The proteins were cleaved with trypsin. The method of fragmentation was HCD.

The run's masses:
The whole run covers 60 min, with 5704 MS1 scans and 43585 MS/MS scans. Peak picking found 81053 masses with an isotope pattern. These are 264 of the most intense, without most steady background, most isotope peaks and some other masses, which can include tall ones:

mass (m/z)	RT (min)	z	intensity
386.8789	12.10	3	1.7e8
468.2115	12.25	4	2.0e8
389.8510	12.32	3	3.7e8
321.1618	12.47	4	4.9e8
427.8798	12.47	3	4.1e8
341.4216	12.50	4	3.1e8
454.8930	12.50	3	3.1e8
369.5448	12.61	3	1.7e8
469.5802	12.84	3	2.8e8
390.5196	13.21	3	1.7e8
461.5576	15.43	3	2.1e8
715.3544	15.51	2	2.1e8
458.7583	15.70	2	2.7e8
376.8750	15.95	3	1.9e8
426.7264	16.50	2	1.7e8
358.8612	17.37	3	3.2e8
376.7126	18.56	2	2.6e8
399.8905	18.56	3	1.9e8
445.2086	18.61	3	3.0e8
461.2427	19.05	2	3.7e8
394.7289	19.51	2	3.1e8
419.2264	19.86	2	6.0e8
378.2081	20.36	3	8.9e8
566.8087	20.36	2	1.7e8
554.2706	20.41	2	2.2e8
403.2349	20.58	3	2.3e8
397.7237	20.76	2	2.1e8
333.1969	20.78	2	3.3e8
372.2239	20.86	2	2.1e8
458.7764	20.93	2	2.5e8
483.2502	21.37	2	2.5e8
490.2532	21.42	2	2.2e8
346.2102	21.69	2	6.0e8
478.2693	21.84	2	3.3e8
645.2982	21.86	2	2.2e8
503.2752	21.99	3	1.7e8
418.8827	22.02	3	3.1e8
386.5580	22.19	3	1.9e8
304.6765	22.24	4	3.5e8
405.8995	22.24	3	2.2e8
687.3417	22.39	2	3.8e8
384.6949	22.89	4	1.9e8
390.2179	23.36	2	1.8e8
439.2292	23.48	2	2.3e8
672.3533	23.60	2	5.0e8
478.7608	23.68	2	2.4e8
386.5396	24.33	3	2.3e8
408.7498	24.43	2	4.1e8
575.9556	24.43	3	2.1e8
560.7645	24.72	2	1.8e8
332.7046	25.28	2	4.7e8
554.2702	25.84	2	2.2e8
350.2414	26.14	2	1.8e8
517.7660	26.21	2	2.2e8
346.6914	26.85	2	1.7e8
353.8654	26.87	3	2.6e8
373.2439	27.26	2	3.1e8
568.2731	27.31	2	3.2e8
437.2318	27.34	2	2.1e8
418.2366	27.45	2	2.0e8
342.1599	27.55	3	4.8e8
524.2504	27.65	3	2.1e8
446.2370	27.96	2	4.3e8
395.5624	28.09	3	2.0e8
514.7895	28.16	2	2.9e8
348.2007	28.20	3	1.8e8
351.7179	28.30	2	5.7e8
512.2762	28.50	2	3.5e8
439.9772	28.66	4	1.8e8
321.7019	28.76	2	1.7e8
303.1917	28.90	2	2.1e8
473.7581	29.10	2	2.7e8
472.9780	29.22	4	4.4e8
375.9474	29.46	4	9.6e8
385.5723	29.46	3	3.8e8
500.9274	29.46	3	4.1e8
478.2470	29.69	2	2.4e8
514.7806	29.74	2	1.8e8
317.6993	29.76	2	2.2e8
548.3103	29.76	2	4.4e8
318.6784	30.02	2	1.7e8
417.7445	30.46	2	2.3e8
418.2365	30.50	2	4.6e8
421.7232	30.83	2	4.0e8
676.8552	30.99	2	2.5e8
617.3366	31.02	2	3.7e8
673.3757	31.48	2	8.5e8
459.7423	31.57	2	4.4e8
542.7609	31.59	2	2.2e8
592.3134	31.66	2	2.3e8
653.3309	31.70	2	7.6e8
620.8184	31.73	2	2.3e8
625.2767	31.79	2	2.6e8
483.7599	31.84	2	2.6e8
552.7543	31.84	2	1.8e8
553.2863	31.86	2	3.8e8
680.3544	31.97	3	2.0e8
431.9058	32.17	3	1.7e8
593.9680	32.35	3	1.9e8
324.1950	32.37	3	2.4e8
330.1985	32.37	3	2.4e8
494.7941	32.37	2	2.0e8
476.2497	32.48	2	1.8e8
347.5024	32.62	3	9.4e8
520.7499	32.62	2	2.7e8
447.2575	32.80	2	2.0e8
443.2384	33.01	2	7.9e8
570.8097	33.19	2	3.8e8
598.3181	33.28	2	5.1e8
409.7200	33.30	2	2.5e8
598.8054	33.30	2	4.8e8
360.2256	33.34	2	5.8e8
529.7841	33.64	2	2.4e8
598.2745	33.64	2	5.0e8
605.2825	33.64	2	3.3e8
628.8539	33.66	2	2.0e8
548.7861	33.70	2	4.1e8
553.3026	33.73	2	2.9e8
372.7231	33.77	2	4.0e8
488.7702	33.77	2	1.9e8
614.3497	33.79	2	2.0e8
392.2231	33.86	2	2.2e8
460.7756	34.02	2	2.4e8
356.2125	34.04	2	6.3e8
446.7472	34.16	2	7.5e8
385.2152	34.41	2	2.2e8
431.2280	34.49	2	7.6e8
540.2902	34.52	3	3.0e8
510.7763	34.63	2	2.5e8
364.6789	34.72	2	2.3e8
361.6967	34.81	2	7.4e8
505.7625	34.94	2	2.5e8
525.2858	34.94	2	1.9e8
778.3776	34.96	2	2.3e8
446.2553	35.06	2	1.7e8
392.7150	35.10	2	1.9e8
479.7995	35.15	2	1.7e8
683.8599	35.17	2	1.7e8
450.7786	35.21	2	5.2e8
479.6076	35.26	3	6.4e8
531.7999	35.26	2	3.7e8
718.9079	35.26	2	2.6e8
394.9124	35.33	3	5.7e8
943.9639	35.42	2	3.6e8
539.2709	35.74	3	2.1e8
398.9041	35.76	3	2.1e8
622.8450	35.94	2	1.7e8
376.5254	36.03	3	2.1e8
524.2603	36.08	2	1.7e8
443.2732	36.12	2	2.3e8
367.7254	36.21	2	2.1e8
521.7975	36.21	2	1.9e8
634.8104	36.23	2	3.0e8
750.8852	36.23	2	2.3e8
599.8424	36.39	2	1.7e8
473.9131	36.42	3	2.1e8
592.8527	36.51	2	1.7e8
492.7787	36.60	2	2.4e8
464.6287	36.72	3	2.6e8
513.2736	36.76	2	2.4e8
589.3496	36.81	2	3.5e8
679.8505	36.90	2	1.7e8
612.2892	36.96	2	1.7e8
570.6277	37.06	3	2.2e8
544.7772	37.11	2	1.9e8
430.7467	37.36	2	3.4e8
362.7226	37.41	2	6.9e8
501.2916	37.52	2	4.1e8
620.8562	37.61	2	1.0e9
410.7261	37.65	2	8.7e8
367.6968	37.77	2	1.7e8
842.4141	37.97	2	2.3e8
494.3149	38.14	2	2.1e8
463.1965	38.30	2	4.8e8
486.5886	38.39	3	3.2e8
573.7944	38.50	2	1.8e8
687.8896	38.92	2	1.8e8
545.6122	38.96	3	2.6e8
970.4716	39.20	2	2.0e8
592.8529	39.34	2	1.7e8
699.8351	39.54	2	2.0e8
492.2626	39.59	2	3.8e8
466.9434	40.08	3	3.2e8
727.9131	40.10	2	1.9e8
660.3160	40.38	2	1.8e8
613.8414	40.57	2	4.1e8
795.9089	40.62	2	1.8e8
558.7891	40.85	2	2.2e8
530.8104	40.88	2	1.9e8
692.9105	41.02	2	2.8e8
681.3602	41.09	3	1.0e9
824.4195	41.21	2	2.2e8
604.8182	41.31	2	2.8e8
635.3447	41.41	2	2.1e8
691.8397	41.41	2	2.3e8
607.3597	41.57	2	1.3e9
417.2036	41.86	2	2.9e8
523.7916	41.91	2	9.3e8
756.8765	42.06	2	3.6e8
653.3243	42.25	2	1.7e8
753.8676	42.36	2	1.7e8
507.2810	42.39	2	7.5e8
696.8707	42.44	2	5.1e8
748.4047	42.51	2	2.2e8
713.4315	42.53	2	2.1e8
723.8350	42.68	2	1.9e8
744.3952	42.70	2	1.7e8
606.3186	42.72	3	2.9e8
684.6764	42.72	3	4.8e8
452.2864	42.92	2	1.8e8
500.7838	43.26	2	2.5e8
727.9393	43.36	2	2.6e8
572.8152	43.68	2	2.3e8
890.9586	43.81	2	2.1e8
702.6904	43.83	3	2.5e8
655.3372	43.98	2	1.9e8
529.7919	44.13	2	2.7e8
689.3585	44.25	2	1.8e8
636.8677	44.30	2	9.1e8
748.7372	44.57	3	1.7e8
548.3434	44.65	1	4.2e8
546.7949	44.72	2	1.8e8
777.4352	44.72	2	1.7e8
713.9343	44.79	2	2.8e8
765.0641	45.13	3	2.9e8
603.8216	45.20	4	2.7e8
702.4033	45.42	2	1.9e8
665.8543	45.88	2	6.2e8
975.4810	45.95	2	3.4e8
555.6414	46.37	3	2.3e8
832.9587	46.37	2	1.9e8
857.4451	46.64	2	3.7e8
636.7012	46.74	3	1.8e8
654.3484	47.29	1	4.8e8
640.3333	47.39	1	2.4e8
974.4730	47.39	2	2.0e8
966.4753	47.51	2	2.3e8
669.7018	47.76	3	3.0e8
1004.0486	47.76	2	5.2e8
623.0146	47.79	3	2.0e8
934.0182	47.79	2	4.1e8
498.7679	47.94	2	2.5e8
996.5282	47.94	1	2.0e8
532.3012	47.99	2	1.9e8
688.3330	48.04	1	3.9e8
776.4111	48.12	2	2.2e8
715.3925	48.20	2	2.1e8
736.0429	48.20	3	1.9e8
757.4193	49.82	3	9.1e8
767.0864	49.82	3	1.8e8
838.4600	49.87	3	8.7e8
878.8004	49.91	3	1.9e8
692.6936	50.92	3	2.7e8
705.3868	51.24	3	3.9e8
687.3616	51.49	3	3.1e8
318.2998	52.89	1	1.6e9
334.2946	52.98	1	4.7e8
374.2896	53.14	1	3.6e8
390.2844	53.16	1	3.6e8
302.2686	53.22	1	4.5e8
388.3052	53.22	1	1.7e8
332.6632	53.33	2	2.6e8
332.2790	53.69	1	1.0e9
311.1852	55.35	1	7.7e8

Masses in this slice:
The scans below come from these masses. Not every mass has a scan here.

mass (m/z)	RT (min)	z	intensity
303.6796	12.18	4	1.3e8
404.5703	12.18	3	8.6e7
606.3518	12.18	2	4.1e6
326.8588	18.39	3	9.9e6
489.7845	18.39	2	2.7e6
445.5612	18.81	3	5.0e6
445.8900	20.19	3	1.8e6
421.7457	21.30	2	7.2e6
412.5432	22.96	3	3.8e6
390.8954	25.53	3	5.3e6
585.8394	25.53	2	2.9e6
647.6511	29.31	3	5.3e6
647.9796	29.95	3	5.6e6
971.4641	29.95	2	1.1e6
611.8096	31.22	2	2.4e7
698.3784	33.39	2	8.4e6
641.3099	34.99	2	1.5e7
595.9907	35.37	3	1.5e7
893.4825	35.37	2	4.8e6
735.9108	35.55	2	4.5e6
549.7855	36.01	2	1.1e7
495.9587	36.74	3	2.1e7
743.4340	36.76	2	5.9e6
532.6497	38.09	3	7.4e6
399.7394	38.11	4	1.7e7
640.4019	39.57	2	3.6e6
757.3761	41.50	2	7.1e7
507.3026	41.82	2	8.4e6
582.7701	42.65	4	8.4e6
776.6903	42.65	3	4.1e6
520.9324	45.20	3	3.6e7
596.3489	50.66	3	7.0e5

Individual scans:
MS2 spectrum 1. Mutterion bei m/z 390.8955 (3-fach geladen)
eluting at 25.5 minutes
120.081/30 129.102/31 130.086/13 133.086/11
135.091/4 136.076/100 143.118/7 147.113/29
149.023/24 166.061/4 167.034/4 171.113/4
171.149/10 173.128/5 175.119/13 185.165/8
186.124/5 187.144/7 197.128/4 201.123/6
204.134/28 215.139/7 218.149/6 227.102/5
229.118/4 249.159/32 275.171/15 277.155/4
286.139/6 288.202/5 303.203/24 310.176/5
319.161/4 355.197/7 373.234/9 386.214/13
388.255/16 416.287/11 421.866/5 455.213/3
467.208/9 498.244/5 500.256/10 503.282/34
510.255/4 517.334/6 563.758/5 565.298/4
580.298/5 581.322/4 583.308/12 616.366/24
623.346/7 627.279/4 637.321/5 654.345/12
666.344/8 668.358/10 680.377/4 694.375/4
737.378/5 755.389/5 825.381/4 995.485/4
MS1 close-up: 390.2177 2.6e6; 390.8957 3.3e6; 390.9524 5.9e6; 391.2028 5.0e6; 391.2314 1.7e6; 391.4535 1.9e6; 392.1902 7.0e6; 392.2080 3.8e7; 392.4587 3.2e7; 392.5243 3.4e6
Fragment annotation: {"147.113": "y1 +K", "204.134": "y2 +G", "303.203": "y3 +V", "416.287": "y4 +I", "517.334": "y5 +T", "355.197": "b3 +KPE", "583.308": "b5 +LD", "654.345": "b6 +A", "755.389": "b7 +T", "129.102": "y1-H2O", "130.086": "y1-NH3", "186.124": "y2-H2O", "565.298": "b5-H2O", "637.321": "b6-NH3", "319.161": "b6-NH3 2+", "737.378": "b7-H2O", "455.213": "int(PELD)"}
Call: KPELDATIVGK (confidence 0.99)

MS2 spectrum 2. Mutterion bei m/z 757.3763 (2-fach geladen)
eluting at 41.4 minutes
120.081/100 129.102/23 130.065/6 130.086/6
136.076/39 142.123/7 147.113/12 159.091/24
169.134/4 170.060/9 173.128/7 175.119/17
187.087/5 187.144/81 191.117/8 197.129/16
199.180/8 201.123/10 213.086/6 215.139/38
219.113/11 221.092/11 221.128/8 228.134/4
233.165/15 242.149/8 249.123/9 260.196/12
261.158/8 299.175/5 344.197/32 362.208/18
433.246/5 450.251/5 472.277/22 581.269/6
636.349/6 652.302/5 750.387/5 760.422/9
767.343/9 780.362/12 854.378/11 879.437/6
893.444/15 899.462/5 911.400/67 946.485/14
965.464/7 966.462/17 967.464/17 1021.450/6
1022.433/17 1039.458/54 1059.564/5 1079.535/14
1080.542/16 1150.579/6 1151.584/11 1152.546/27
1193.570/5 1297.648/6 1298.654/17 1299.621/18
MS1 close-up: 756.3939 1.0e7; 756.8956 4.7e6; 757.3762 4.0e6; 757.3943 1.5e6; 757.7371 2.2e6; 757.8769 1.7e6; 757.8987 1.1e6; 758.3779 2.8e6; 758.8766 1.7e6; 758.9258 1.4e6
Fragment annotation: {"175.119": "y1 +R", "581.269": "y4 +NYE", "767.343": "y5 +W", "854.378": "y6 +S", "911.400": "y7 +G", "1039.458": "y8 +Q", "1152.546": "y9 +L", "1299.621": "y10 +F", "215.139": "b2 +LT", "362.208": "b3 +F", "1021.450": "y8-H2O", "1022.433": "y8-NH3", "197.129": "b2-H2O", "344.197": "b3-H2O", "1193.570": "b10-NH3", "187.144": "a2", "221.128": "int(TF-CO)", "233.165": "int(FL-CO)", "242.149": "int(LQ)", "249.123": "int(TF)", "261.158": "int(FL)", "120.081": "immonium F", "136.076": "immonium Y", "159.091": "immonium W"}
Call: LTFLQGSWNYER (confidence 0.99)

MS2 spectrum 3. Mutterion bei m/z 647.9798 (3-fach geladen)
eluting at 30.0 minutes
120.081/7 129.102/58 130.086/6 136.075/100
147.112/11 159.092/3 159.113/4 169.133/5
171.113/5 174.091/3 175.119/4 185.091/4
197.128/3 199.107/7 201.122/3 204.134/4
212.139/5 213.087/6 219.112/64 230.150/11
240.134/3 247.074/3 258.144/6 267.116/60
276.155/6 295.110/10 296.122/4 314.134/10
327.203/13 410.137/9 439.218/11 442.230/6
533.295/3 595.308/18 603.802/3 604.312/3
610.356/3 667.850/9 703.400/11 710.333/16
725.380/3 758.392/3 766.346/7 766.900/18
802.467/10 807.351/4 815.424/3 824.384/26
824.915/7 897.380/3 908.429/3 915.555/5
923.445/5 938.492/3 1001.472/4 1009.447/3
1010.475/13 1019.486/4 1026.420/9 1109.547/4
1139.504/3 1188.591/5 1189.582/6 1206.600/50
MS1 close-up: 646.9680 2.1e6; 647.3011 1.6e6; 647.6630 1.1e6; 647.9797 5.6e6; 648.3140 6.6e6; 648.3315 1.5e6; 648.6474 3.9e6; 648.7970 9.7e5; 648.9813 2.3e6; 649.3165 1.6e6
Fragment annotation: {"147.112": "y1 +K", "276.155": "y2 +E", "439.218": "y3 +Y", "595.308": "y5 +GV", "710.333": "y6 +N[+0.9840]", "824.384": "y7 +N", "923.445": "y8 +V", "1010.475": "y9 +S", "1109.547": "y10 +V", "1206.600": "y11 +P", "603.802": "y11 2+", "667.850": "y12 2+ +K", "766.900": "y14 2+ +PT", "295.110": "b2 +YM", "410.137": "b3 +D", "1019.486": "b9", "129.102": "y1-H2O", "130.086": "y1-NH3", "258.144": "y2-H2O", "807.351": "y7-NH3", "1188.591": "y11-H2O", "1189.582": "y11-NH3", "758.392": "y14-NH3 2+", "1001.472": "b9-H2O", "267.116": "a2", "169.133": "int(PV-CO)", "171.113": "int(PT-CO)", "185.091": "int(DP-CO)", "197.128": "int(PV)", "199.107": "int(PT)", "212.139": "int(TK-H2O)", "213.087": "int(DP)", "230.150": "int(TK)", "247.074": "int(MD)", "296.122": "int(DPT-H2O)", "314.134": "int(DPT)", "327.203": "int(PTK)", "442.230": "int(DPTK)", "610.356": "int(PTKPVS)", "136.075": "immonium Y"}
Call: YMDPTKPVSVNN[+0.9840]GVYEK (confidence 0.99)

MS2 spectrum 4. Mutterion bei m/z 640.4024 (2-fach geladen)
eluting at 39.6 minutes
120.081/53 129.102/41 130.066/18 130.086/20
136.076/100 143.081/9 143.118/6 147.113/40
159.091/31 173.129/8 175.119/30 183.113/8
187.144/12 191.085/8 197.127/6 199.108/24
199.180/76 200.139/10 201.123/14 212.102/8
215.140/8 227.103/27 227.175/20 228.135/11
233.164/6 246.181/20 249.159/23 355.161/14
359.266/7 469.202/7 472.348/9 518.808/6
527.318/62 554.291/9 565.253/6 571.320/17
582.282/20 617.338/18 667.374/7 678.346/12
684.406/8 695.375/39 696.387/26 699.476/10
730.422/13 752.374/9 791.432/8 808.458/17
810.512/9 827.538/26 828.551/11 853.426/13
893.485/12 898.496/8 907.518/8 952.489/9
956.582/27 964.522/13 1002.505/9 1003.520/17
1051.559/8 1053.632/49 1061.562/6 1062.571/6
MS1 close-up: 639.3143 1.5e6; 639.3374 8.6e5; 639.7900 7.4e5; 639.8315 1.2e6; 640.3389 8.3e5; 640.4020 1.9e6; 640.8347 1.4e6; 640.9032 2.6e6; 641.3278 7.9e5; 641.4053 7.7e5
Fragment annotation: {"147.113": "y1 +K", "246.181": "y2 +V", "359.266": "y3 +I", "472.348": "y4 +L", "699.476": "y6 +NL", "827.538": "y7 +Q", "956.582": "y8 +E", "1053.632": "y9 +P", "527.318": "y9 2+", "227.175": "b2 +II", "695.375": "b6", "808.458": "b7 +L", "129.102": "y1-H2O", "130.086": "y1-NH3", "810.512": "y7-NH3", "518.808": "y9-NH3 2+", "678.346": "b6-NH3", "791.432": "b7-NH3", "199.180": "a2", "667.374": "a6", "355.161": "int(PEQ)", "469.202": "int(PEQN)"}
Call: IIPEQNLLIVK (confidence 0.99)

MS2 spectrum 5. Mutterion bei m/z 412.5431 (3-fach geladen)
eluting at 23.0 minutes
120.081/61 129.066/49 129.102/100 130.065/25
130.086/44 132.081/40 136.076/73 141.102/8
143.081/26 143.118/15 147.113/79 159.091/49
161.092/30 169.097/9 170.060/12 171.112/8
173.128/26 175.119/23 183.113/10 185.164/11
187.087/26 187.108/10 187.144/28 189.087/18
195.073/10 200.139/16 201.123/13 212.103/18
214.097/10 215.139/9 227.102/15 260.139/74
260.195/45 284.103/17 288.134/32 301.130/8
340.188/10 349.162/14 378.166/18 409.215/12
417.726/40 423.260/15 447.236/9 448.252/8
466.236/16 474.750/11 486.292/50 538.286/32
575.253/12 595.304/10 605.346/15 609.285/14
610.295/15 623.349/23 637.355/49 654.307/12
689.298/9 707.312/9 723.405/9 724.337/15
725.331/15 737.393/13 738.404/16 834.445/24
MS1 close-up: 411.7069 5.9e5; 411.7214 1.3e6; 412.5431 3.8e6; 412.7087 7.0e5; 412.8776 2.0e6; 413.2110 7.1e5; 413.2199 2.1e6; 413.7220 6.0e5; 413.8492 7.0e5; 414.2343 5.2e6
Fragment annotation: {"147.113": "y1 +K", "260.195": "y2 +L", "486.292": "y4 +PE", "623.349": "y5 +H", "737.393": "y6 +N", "834.445": "y7 +P", "417.726": "y7 2+", "474.750": "y8 2+ +N", "288.134": "b2 +TW", "129.102": "y1-H2O", "130.086": "y1-NH3", "409.215": "y7-NH3 2+", "466.236": "y8-NH3 2+", "260.139": "a2", "340.188": "int(PEL)", "349.162": "int(PNH)", "575.253": "int(PNHPE)", "159.091": "immonium W"}
Call: TWNPNHPELK (confidence 0.99)

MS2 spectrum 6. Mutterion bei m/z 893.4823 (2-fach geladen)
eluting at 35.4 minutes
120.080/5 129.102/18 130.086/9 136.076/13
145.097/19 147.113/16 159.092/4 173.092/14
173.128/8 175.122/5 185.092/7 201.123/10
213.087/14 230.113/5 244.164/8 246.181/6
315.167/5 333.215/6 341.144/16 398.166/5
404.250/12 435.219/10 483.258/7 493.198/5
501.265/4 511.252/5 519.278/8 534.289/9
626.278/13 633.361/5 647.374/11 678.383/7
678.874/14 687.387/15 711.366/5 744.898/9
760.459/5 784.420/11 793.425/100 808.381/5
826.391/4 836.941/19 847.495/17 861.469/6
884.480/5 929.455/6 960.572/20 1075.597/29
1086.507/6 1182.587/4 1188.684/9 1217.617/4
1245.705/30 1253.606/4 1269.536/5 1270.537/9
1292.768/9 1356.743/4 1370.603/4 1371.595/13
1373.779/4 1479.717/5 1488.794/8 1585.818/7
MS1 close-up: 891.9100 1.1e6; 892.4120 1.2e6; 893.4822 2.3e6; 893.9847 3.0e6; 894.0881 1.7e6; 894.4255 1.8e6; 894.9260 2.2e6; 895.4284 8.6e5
Fragment annotation: {"147.113": "y1 +K", "246.181": "y2 +V", "333.215": "y3 +S", "404.250": "y4 +A", "519.278": "y5 +D", "647.374": "y6 +K", "760.459": "y7 +I", "847.495": "y8 +S", "960.572": "y9 +L", "1075.597": "y10 +D", "1188.684": "y11 +L", "1245.705": "y12 +G", "687.387": "y13 2+ +Q", "1488.794": "y14 +D", "744.898": "y14 2+", "793.425": "y15 2+ +P", "836.941": "y16 2+ +S", "201.123": "b2 +LS", "711.366": "b7", "826.391": "b8 +D", "129.102": "y1-H2O", "130.086": "y1-NH3", "501.265": "y5-H2O", "1356.743": "y13-NH3", "678.383": "y13-H2O 2+", "678.874": "y13-NH3 2+", "784.420": "y15-H2O 2+", "808.381": "b8-H2O", "173.128": "a2", "884.480": "precursor-H2O 2+", "185.092": "int(SP)", "213.087": "int(PD)", "315.167": "int(KDA)", "341.144": "int(PDQ)", "398.166": "int(PDQG)", "511.252": "int(PDQGL)", "626.278": "int(PDQGLD)"}
Call: LSPDQGLDLSIKDASVK (confidence 0.99)

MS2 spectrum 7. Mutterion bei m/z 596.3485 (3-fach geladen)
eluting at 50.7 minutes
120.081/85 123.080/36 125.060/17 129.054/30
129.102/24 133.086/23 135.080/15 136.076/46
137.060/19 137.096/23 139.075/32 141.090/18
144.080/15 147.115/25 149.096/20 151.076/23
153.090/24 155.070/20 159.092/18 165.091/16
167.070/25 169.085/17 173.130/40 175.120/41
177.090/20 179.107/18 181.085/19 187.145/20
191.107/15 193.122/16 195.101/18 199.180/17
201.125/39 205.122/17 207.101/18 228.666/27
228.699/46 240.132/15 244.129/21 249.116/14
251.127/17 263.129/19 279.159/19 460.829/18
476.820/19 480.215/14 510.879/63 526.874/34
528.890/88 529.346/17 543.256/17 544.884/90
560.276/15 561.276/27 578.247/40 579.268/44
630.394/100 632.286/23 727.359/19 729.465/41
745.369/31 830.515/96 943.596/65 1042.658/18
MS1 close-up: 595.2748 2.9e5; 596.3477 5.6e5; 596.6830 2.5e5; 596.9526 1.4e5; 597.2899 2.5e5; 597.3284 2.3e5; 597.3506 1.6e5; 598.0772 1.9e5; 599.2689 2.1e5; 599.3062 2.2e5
Fragment annotation: {"175.120": "y1 +R", "529.346": "y4 +QIL", "630.394": "y5 +T", "729.465": "y6 +V", "830.515": "y7 +T", "943.596": "y8 +L", "1042.658": "y9 +V", "244.129": "b3 +SGV", "632.286": "b7", "745.369": "b8 +L", "727.359": "b8-H2O"}
Call: SGVTATDLVLTVTQILR (confidence 0.99)

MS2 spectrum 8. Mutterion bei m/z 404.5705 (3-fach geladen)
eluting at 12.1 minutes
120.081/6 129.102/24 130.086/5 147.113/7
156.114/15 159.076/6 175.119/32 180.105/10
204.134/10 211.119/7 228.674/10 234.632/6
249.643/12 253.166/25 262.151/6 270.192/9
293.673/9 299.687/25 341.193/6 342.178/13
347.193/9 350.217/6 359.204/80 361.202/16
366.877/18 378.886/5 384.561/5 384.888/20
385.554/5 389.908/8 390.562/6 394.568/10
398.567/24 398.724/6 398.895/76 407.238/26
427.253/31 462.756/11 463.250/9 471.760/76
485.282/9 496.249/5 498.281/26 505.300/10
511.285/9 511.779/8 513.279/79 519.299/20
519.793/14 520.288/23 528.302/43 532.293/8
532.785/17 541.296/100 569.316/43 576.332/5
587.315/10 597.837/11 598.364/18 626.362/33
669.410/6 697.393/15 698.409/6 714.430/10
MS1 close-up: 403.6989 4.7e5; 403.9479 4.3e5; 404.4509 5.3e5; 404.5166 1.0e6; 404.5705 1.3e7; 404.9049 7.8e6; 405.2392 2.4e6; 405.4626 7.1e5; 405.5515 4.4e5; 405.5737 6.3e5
Fragment annotation: {"175.119": "y1 +R", "262.151": "y2 +S", "359.204": "y3 +P", "180.105": "y3 2+", "293.673": "y5 2+ +AR", "350.217": "y6 2+ +I", "407.238": "y7 2+ +N", "471.760": "y8 2+ +E", "366.877": "y9 3+ +R", "270.192": "b2 +IR", "513.279": "b4 +EN", "626.362": "b5 +I", "697.393": "b6 +A", "427.253": "b7 2+ +R", "519.299": "b9 2+ +PS", "341.193": "y3-H2O", "342.178": "y3-NH3", "498.281": "y4-NH3", "249.643": "y4-NH3 2+", "569.316": "y5-NH3", "398.724": "y7-NH3 2+", "462.756": "y8-H2O 2+", "463.250": "y8-NH3 2+", "541.296": "y9-NH3 2+", "253.166": "b2-NH3", "496.249": "b4-NH3", "485.282": "a4", "598.364": "a5", "398.567": "precursor-H2O 3+", "398.895": "precursor-NH3 3+"}
Call: IRENIARPSR (confidence 0.99)

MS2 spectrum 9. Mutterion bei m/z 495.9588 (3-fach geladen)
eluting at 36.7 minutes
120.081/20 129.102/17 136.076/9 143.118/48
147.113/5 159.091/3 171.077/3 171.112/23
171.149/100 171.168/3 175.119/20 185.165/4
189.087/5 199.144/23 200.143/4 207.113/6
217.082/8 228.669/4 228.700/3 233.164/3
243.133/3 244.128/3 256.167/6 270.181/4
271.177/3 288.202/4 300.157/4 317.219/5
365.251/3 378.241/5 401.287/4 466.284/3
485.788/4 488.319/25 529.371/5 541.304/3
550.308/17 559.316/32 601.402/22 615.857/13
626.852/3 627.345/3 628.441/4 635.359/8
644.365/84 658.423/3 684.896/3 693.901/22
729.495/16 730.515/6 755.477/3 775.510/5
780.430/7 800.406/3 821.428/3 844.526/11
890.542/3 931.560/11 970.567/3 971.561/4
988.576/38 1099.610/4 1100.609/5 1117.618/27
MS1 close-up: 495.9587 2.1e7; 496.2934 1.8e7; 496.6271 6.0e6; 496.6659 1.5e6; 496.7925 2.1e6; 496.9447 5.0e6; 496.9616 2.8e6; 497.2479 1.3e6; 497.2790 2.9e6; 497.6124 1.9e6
Fragment annotation: {"175.119": "y1 +R", "288.202": "y2 +L", "401.287": "y3 +I", "488.319": "y4 +S", "601.402": "y5 +L", "729.495": "y6 +K", "365.251": "y6 2+", "844.526": "y7 +D", "931.560": "y8 +S", "466.284": "y8 2+", "988.576": "y9 +G", "1117.618": "y10 +E", "559.316": "y10 2+", "615.857": "y11 2+ +L", "644.365": "y12 2+ +G", "693.901": "y13 2+ +V", "199.144": "b2 +VV", "256.167": "b3 +G", "271.177": "y2-NH3", "970.567": "y9-H2O", "971.561": "y9-NH3", "485.788": "y9-H2O 2+", "1099.610": "y10-H2O", "550.308": "y10-H2O 2+", "635.359": "y12-H2O 2+", "684.896": "y13-H2O 2+", "171.149": "a2", "143.118": "int(GL-CO)", "171.112": "int(GL)", "243.133": "int(LE)", "244.128": "int(DK)", "270.181": "int(VGL)", "300.157": "int(GLE)", "1100.609": "y10-H2O 13C"}
Call: VVGLEGSDKLSILR (confidence 0.99)

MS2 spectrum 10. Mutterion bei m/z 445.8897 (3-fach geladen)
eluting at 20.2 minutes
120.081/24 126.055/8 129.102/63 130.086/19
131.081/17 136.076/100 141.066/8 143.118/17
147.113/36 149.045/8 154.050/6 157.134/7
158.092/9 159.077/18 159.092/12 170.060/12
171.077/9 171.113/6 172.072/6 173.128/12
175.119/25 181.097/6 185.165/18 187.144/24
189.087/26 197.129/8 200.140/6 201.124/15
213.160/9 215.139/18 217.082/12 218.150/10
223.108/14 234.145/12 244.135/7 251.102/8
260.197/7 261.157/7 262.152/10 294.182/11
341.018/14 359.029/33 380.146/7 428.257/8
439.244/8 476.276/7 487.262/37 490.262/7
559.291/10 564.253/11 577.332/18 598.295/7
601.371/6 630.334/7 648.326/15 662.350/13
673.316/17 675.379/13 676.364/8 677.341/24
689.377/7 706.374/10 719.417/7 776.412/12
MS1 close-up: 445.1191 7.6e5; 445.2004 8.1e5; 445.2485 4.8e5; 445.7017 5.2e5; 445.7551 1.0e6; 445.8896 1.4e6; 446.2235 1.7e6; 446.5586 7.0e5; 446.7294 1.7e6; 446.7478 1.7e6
Fragment annotation: {"147.113": "y1 +K", "234.145": "y2 +S", "476.276": "y4 +EI", "662.350": "y5 +W", "439.244": "y7 2+ +SK", "159.077": "b2 +TG", "129.102": "y1-H2O", "130.086": "y1-NH3", "141.066": "b2-H2O", "131.081": "a2", "159.092": "immonium W"}
Call: TGNAN[+0.9840]SKWEISK (confidence 0.60) or TGN[+0.9840]ANSKWEISK (confidence 0.35)

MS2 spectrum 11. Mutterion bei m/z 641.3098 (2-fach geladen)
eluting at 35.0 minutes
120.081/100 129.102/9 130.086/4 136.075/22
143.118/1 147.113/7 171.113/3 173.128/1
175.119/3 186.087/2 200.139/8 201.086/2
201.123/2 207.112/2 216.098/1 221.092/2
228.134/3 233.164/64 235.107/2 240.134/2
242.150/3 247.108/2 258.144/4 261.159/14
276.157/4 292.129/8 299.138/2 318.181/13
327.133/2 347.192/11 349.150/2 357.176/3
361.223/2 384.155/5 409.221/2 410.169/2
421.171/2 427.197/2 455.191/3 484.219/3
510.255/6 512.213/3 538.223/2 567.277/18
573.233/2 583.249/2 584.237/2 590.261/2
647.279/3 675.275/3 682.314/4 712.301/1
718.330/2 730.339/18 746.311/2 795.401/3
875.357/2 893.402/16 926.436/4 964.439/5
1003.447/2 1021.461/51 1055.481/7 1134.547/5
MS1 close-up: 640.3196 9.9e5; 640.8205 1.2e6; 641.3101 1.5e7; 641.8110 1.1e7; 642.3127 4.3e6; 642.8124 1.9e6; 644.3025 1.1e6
Fragment annotation: {"147.113": "y1 +K", "276.157": "y2 +E", "347.192": "y3 +A", "510.255": "y4 +Y", "567.277": "y5 +G", "730.339": "y6 +Y", "893.402": "y7 +Y", "964.439": "y8 +A", "1021.461": "y9 +G", "1134.547": "y10 +L", "261.159": "b2 +FL", "318.181": "b3 +G", "129.102": "y1-H2O", "130.086": "y1-NH3", "258.144": "y2-H2O", "1003.447": "y9-H2O", "233.164": "a2", "143.118": "int(LG-CO)", "171.113": "int(LG)", "201.086": "int(AE)", "207.112": "int(AY-CO)", "221.092": "int(YG)", "235.107": "int(AY)", "242.150": "int(LGA)", "292.129": "int(GAY)", "299.138": "int(YY-CO)", "327.133": "int(YY)", "384.155": "int(YYG)", "421.171": "int(GYAE)", "455.191": "int(GAYY)", "120.081": "immonium F", "136.075": "immonium Y"}
Call: FLGAYYGYAEK (confidence 0.99)

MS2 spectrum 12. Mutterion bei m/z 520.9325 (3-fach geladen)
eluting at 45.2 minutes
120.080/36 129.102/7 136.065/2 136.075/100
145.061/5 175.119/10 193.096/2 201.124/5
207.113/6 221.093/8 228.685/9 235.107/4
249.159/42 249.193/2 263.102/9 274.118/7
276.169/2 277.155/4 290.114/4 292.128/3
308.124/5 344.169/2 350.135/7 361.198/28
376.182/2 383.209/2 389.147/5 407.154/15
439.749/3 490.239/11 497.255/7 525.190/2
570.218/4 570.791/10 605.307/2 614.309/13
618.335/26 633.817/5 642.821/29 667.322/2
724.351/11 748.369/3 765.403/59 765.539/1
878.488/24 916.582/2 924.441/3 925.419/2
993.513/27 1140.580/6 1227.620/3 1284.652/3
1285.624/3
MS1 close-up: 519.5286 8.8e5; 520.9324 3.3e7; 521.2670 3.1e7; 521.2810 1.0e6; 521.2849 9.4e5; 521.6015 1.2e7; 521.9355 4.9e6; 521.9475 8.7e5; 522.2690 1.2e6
Fragment annotation: {"175.119": "y1 +R", "361.198": "y2 +W", "490.239": "y3 +E", "618.335": "y4 +K", "765.403": "y5 +F", "383.209": "y5 2+", "878.488": "y6 +I", "439.749": "y6 2+", "993.513": "y7 +D", "497.255": "y7 2+", "1140.580": "y8 +F", "570.791": "y8 2+", "1227.620": "y9 +S", "614.309": "y9 2+", "642.821": "y10 2+ +G", "724.351": "y11 2+ +Y", "277.155": "b2 +LY", "344.169": "y2-NH3", "748.369": "y5-NH3", "605.307": "y9-H2O 2+", "633.817": "y10-H2O 2+", "249.159": "a2", "145.061": "int(GS)", "193.096": "int(YG-CO)", "207.113": "int(SF-CO)", "221.093": "int(YG)", "235.107": "int(SF)", "263.102": "int(FD)", "274.118": "int(GSF-H2O)", "276.169": "int(FK)", "290.114": "int(YGS-H2O)", "292.128": "int(GSF)", "308.124": "int(YGS)", "350.135": "int(SFD)", "407.154": "int(GSFD)", "120.080": "immonium F", "136.075": "immonium Y"}
Call: LYGSFDIFKEWR (confidence 0.99)

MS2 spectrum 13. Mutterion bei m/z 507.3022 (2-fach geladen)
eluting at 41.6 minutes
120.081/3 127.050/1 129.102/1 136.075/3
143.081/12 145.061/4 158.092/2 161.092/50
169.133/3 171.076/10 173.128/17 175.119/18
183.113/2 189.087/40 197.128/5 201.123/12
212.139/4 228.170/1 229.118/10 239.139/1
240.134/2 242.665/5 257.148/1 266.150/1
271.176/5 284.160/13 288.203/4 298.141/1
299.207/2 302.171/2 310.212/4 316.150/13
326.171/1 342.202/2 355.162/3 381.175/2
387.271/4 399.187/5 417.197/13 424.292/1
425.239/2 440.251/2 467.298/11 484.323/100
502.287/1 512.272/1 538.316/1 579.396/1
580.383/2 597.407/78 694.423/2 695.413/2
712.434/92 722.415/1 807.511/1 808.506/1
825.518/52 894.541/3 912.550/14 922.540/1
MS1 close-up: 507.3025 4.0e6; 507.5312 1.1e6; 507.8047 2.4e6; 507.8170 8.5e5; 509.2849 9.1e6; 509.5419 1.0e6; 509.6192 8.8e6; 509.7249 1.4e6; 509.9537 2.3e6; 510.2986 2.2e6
Fragment annotation: {"175.119": "y1 +R", "288.203": "y2 +L", "387.271": "y3 +V", "484.323": "y4 +P", "242.665": "y4 2+", "597.407": "y5 +L", "299.207": "y5 2+", "712.434": "y6 +D", "825.518": "y7 +L", "912.550": "y8 +S", "189.087": "b2 +TS", "302.171": "b3 +L", "417.197": "b4 +D", "158.092": "y1-NH3", "271.176": "y2-NH3", "467.298": "y4-NH3", "580.383": "y5-NH3", "694.423": "y6-H2O", "695.413": "y6-NH3", "807.511": "y7-H2O", "894.541": "y8-H2O", "171.076": "b2-H2O", "284.160": "b3-H2O", "399.187": "b4-H2O", "512.272": "b5-H2O", "161.092": "a2", "169.133": "int(PV-CO)", "173.128": "int(SL-CO)", "183.113": "int(SL-H2O)", "197.128": "int(PV)", "201.123": "int(SL)", "229.118": "int(LD)", "298.141": "int(SLD-H2O)", "310.212": "int(LPV)", "316.150": "int(SLD)", "326.171": "int(DLP)", "342.202": "int(LDL)", "425.239": "int(DLPV)"}
Call: TSLDLPVLR (confidence 0.99)

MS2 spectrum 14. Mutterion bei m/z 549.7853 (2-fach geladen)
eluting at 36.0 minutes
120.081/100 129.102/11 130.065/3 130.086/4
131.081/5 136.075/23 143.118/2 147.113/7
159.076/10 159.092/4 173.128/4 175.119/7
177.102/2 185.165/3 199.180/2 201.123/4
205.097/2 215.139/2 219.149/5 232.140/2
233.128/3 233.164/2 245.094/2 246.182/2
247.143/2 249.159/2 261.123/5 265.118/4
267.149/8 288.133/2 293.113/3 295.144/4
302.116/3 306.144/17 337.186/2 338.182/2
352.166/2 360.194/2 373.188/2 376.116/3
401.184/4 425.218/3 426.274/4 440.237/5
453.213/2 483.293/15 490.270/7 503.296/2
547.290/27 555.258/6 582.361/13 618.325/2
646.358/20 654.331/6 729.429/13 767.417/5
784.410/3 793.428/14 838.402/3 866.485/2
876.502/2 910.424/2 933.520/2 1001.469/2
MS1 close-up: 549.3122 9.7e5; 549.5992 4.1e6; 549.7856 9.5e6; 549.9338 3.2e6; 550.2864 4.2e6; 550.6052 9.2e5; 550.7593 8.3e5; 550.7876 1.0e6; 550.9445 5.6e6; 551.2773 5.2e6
Fragment annotation: {"147.113": "y1 +K", "246.182": "y2 +V", "490.270": "y4 +PM[+15.9949]", "547.290": "y5 +G", "646.358": "y6 +V", "793.428": "y7 +F", "159.076": "b2 +TG", "306.144": "b3 +F", "453.213": "b4 +F", "129.102": "y1-H2O", "130.086": "y1-NH3", "483.293": "y5-CH4SO", "582.361": "y6-CH4SO", "729.429": "y7-CH4SO", "876.502": "y8-CH4SO", "933.520": "y9-CH4SO", "288.133": "b3-H2O", "131.081": "a2", "425.218": "a4", "177.102": "int(GF-CO)", "205.097": "int(GF)", "219.149": "int(FV-CO)", "245.094": "int(PM[+15.9949])", "247.143": "int(FV)", "267.149": "int(FF-CO)", "295.144": "int(FF)", "302.116": "int(GPM[+15.9949])", "352.166": "int(GFF)", "401.184": "int(VGPM[+15.9949])", "120.081": "immonium F"}
Call: TGFFVGPM[+15.9949]VK (confidence 0.99)

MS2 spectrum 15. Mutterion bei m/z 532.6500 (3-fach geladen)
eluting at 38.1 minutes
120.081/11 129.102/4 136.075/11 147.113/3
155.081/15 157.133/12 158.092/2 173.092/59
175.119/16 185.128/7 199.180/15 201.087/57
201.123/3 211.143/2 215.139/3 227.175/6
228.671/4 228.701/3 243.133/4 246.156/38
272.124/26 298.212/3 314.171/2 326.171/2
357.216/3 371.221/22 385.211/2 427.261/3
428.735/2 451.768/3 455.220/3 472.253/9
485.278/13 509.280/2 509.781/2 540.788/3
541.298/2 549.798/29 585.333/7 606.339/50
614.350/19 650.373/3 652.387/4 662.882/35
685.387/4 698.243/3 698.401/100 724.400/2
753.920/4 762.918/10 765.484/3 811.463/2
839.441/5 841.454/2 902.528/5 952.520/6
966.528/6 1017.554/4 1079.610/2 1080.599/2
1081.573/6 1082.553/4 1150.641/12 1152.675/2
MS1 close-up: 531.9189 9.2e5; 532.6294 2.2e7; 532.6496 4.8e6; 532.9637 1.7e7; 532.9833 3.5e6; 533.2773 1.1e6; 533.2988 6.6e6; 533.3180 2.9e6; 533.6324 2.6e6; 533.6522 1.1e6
Fragment annotation: {"175.119": "y1 +R", "652.387": "y5", "902.528": "y7 +HI", "451.768": "y7 2+", "1017.554": "y8 +D", "509.280": "y8 2+", "614.350": "y10 2+ +PL", "685.387": "y12 2+ +AA", "227.175": "b2 +IL", "298.212": "b3 +A", "158.092": "y1-NH3", "199.180": "a2", "509.781": "y8 2+ 13C"}
Call: ILAAPLDHINLHIR (confidence 0.90)

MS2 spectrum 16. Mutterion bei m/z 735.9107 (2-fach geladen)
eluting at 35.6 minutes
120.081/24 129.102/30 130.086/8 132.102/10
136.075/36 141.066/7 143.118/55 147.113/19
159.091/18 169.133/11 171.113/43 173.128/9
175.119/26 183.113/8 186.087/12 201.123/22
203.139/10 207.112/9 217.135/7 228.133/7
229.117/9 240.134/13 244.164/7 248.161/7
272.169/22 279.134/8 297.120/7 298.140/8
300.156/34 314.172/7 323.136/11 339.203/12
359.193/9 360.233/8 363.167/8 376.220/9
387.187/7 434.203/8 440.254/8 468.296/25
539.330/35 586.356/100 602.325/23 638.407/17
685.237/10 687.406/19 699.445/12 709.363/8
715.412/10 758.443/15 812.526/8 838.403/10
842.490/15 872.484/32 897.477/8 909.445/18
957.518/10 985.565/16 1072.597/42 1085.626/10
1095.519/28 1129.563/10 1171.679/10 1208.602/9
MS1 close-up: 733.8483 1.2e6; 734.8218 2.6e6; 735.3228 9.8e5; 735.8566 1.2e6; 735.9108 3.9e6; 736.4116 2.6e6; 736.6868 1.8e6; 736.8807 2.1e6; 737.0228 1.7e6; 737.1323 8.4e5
Fragment annotation: {"147.113": "y1 +K", "248.161": "y2 +T", "376.220": "y3 +Q", "586.356": "y5 +PI", "687.406": "y6 +T", "758.443": "y7 +A", "872.484": "y8 +N", "985.565": "y9 +L", "1072.597": "y10 +S", "1171.679": "y11 +V", "171.113": "b2 +GI", "300.156": "b3 +E", "129.102": "y1-H2O", "130.086": "y1-NH3", "359.193": "y3-NH3", "143.118": "a2", "339.203": "int(PIQ)", "440.254": "int(TPIQ)"}
Call: GIEVSLNATPIQTK (confidence 0.99)

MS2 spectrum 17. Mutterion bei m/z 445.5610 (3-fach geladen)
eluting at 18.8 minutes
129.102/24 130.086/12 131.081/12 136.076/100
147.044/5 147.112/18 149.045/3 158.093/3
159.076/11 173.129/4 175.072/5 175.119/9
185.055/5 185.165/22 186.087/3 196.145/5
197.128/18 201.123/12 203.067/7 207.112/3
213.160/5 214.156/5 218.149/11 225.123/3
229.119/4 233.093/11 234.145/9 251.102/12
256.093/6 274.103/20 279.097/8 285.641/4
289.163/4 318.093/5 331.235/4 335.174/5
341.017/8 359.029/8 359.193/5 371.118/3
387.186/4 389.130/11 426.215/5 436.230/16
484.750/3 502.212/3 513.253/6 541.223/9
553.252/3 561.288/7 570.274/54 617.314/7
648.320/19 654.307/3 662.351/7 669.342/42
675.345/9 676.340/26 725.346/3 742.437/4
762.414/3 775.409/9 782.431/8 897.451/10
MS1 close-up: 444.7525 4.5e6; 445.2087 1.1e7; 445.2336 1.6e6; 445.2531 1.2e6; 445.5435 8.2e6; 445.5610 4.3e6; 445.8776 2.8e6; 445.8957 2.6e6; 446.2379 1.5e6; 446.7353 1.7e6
Fragment annotation: {"147.112": "y1 +K", "234.145": "y2 +S", "662.351": "y5 +WEI", "617.314": "y11 2+", "159.076": "b2 +TG", "129.102": "y1-H2O", "130.086": "y1-NH3", "256.093": "b3-NH3", "131.081": "a2"}
Call: TGNANSKWEISK (confidence 0.90)

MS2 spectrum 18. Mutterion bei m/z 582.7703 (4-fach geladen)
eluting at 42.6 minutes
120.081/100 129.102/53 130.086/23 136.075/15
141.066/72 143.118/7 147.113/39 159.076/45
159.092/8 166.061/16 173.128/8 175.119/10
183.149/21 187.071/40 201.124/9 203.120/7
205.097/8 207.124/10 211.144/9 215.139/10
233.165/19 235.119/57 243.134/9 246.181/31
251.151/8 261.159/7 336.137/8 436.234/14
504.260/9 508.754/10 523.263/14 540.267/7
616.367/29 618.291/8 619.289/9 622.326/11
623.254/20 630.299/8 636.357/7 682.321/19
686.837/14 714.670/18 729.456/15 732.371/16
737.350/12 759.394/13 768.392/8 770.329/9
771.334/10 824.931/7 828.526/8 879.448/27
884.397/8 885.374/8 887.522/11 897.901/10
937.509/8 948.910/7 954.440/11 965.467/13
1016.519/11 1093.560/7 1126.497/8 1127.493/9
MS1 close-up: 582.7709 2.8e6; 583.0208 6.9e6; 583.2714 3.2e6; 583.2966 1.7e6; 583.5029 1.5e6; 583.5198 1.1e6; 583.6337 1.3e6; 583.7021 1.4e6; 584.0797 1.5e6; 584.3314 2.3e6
Fragment annotation: {"147.113": "y1 +K", "246.181": "y2 +V", "504.260": "y4 +EE", "619.289": "y5 +D", "732.371": "y6 +L", "879.448": "y7 +F", "1016.519": "y8 +H", "508.754": "y8 2+", "630.299": "y10 2+ +EN", "686.837": "y11 2+ +L", "897.901": "y14 2+ +C[+57.0215]DF", "954.440": "y15 2+ +L", "682.321": "y16 3+ +H", "714.670": "y17 3+ +P", "187.071": "b2 +AD", "129.102": "y1-H2O", "130.086": "y1-NH3", "159.076": "a2", "207.124": "int(PH-CO)", "215.139": "int(LE-CO)", "233.165": "int(FL-CO)", "235.119": "int(PH)", "243.134": "int(LE)", "251.151": "int(HL)", "261.159": "int(FL)", "770.329": "int(PHLC[+57.0215]DF)", "120.081": "immonium F"}
Call: ADPHLC[+57.0215]DFLENHFLDEEVK (confidence 0.99)

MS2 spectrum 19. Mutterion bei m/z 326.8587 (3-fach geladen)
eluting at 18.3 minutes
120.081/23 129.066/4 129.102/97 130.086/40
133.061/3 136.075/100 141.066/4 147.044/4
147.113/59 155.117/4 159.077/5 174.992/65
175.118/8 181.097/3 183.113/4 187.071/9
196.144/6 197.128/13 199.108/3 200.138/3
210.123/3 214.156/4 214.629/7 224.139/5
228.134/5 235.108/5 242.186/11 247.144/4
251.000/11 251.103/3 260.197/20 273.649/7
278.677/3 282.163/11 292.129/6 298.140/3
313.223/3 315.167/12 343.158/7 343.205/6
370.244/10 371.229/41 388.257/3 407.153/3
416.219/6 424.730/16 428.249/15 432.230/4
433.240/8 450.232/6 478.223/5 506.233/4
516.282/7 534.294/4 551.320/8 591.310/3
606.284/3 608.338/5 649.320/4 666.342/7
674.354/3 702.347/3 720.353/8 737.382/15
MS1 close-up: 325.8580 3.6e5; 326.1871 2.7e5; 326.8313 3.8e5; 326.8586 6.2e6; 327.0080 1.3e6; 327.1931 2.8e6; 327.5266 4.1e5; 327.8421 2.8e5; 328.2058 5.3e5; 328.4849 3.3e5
Fragment annotation: {"147.113": "y1 +K", "260.197": "y2 +I", "388.257": "y3 +Q", "551.320": "y4 +Y", "666.342": "y5 +D", "737.382": "y6 +A", "433.240": "y7 2+ +K", "242.186": "b2 +LK", "313.223": "b3 +A", "428.249": "b4 +D", "214.629": "b4 2+", "591.310": "b5 +Y", "129.102": "y1-H2O", "130.086": "y1-NH3", "370.244": "y3-H2O", "371.229": "y3-NH3", "534.294": "y4-NH3", "649.320": "y5-NH3", "720.353": "y6-NH3", "424.730": "y7-NH3 2+", "702.347": "b6-NH3", "159.077": "int(AD-CO)", "187.071": "int(AD)", "200.138": "int(KA)", "292.129": "int(YQ)", "315.167": "int(KAD)", "407.153": "int(DYQ)", "136.075": "immonium Y"}
Call: LKADYQIK (confidence 0.99)

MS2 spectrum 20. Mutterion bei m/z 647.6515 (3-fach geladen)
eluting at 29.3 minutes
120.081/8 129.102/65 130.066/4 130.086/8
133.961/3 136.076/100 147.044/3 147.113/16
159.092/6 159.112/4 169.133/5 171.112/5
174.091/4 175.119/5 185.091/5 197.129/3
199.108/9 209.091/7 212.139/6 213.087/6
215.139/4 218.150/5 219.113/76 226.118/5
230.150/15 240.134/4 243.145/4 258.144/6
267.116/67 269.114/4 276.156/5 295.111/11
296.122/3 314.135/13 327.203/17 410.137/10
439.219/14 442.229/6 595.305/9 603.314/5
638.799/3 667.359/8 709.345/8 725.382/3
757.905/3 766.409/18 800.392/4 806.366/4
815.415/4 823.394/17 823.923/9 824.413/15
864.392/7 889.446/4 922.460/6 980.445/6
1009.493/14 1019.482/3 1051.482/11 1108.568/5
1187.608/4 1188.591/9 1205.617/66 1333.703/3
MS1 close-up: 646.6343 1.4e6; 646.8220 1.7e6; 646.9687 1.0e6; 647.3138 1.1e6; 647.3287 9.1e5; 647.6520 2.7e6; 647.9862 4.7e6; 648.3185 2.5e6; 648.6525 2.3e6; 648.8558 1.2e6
Against scan 3, this peptide measures about 0.98 Da lighter. Shared peaks include scan 3's b2, b3, b9, y1, y2, y3 and y5. Shifted by that mass: that scan's y6 to 709.345, y7 to 823.394, y8 to 922.460, y9 to 1009.493, y10 to 1108.568.
Fragment annotation: {"147.113": "y1 +K", "276.156": "y2 +E", "439.219": "y3 +Y", "595.305": "y5 +GV", "709.345": "y6 +N", "823.394": "y7 +N", "922.460": "y8 +V", "1009.493": "y9 +S", "1108.568": "y10 +V", "1205.617": "y11 +P", "603.314": "y11 2+", "1333.703": "y12 +K", "667.359": "y12 2+", "766.409": "y14 2+ +PT", "823.923": "y15 2+ +D", "889.446": "y16 2+ +M", "295.111": "b2 +YM", "410.137": "b3 +D", "1019.482": "b9", "129.102": "y1-H2O", "130.086": "y1-NH3", "258.144": "y2-H2O", "130.066": "y2-NH3 2+", "806.366": "y7-NH3", "1187.608": "y11-H2O", "1188.591": "y11-NH3", "757.905": "y14-NH3 2+", "815.415": "y15-NH3 2+", "267.116": "a2", "169.133": "int(PV-CO)", "171.112": "int(PT-CO)", "185.091": "int(DP-CO)", "197.129": "int(PV)", "199.108": "int(PT)", "212.139": "int(TK-H2O)", "213.087": "int(DP)", "230.150": "int(TK)", "296.122": "int(DPT-H2O)", "314.135": "int(DPT)", "327.203": "int(PTK)", "442.229": "int(DPTK)", "136.076": "immonium Y"}
Call: YMDPTKPVSVNNGVYEK (confidence 0.99)

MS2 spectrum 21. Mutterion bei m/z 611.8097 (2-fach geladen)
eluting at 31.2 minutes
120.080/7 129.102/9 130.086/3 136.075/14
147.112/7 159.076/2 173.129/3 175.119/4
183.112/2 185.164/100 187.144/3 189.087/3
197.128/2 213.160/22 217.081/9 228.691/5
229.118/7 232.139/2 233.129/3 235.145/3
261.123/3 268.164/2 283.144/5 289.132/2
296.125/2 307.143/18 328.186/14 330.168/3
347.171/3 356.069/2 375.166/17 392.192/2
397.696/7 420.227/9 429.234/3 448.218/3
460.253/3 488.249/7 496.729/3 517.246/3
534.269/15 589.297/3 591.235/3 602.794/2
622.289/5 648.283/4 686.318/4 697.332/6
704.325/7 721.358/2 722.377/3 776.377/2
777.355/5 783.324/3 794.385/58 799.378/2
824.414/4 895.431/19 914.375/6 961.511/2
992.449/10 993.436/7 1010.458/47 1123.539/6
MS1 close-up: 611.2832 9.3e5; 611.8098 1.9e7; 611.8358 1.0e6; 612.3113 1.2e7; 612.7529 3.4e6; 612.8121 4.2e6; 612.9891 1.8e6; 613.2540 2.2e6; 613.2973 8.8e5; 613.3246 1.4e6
Fragment annotation: {"147.112": "y1 +K", "307.143": "y2 +C[+57.0215]", "420.227": "y3 +L", "534.269": "y4 +N", "697.332": "y5 +Y", "794.385": "y6 +P", "397.696": "y6 2+", "895.431": "y7 +T", "448.218": "y7 2+", "1010.458": "y8 +D", "1123.539": "y9 +I", "213.160": "b2 +VI", "328.186": "b3 +D", "429.234": "b4 +T", "129.102": "y1-H2O", "130.086": "y1-NH3", "289.132": "y2-H2O", "517.246": "y4-NH3", "777.355": "y6-NH3", "992.449": "y8-H2O", "993.436": "y8-NH3", "496.729": "y8-H2O 2+", "185.164": "a2", "189.087": "int(DT-CO)", "217.081": "int(DT)", "229.118": "int(ID)", "233.129": "int(PY-CO)", "261.123": "int(PY)", "375.166": "int(PYN)", "488.249": "int(PYNL)", "648.283": "int(PYNLC[+57.0215])", "136.075": "immonium Y"}
Call: VIDTPYNLC[+57.0215]K (confidence 0.99)

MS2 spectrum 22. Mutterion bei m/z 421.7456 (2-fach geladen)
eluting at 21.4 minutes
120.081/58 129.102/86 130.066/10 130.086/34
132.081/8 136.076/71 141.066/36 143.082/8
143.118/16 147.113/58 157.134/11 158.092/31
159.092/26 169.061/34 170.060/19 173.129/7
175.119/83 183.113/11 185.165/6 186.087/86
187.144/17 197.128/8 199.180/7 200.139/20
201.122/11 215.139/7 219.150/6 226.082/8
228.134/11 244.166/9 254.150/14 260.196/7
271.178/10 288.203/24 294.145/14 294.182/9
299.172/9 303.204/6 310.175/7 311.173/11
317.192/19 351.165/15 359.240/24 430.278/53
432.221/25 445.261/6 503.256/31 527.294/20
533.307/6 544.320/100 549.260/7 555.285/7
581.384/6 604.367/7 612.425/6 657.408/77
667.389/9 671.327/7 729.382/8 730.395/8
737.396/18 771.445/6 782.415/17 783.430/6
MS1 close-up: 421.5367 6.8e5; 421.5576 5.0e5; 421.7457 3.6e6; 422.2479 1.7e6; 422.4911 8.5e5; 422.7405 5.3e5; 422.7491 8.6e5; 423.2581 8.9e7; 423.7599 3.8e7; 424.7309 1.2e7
Fragment annotation: {"175.119": "y1 +R", "288.203": "y2 +L", "359.240": "y3 +A", "430.278": "y4 +A", "544.320": "y5 +N", "657.408": "y6 +L", "771.445": "y7 +N", "186.087": "b2 +AN", "299.172": "b3 +L", "555.285": "b6 +NAA", "527.294": "y5-NH3", "169.061": "b2-NH3", "158.092": "a2", "271.178": "a3", "143.082": "int(AA)", "200.139": "int(NL-CO)", "228.134": "int(NL)"}
Call: ANLNAALR (confidence 0.98)

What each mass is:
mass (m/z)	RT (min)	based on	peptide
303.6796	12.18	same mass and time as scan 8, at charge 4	IRENIARPSR
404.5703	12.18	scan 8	IRENIARPSR
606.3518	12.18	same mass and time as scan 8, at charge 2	IRENIARPSR
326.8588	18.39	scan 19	LKADYQIK
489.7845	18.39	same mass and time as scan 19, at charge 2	LKADYQIK
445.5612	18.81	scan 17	TGNANSKWEISK
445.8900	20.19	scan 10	TGNAN[+0.9840]SKWEISK (site uncertain)
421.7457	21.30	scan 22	ANLNAALR
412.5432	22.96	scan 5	TWNPNHPELK
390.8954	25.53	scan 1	KPELDATIVGK
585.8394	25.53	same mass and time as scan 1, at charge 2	KPELDATIVGK
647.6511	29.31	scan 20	YMDPTKPVSVNNGVYEK
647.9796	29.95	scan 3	YMDPTKPVSVNN[+0.9840]GVYEK
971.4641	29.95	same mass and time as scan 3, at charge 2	YMDPTKPVSVNN[+0.9840]GVYEK
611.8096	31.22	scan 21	VIDTPYNLC[+57.0215]K
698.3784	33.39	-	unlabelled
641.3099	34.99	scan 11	FLGAYYGYAEK
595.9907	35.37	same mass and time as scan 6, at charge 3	LSPDQGLDLSIKDASVK
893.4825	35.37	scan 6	LSPDQGLDLSIKDASVK
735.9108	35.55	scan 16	GIEVSLNATPIQTK
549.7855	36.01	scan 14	TGFFVGPM[+15.9949]VK
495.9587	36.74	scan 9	VVGLEGSDKLSILR
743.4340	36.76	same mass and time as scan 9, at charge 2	VVGLEGSDKLSILR
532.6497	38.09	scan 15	ILAAPLDHINLHIR
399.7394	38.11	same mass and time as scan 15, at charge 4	ILAAPLDHINLHIR
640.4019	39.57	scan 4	IIPEQNLLIVK
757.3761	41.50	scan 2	LTFLQGSWNYER
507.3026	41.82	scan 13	TSLDLPVLR
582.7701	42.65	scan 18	ADPHLC[+57.0215]DFLENHFLDEEVK
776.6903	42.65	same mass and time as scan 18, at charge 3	ADPHLC[+57.0215]DFLENHFLDEEVK
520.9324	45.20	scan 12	LYGSFDIFKEWR
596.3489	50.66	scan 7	SGVTATDLVLTVTQILR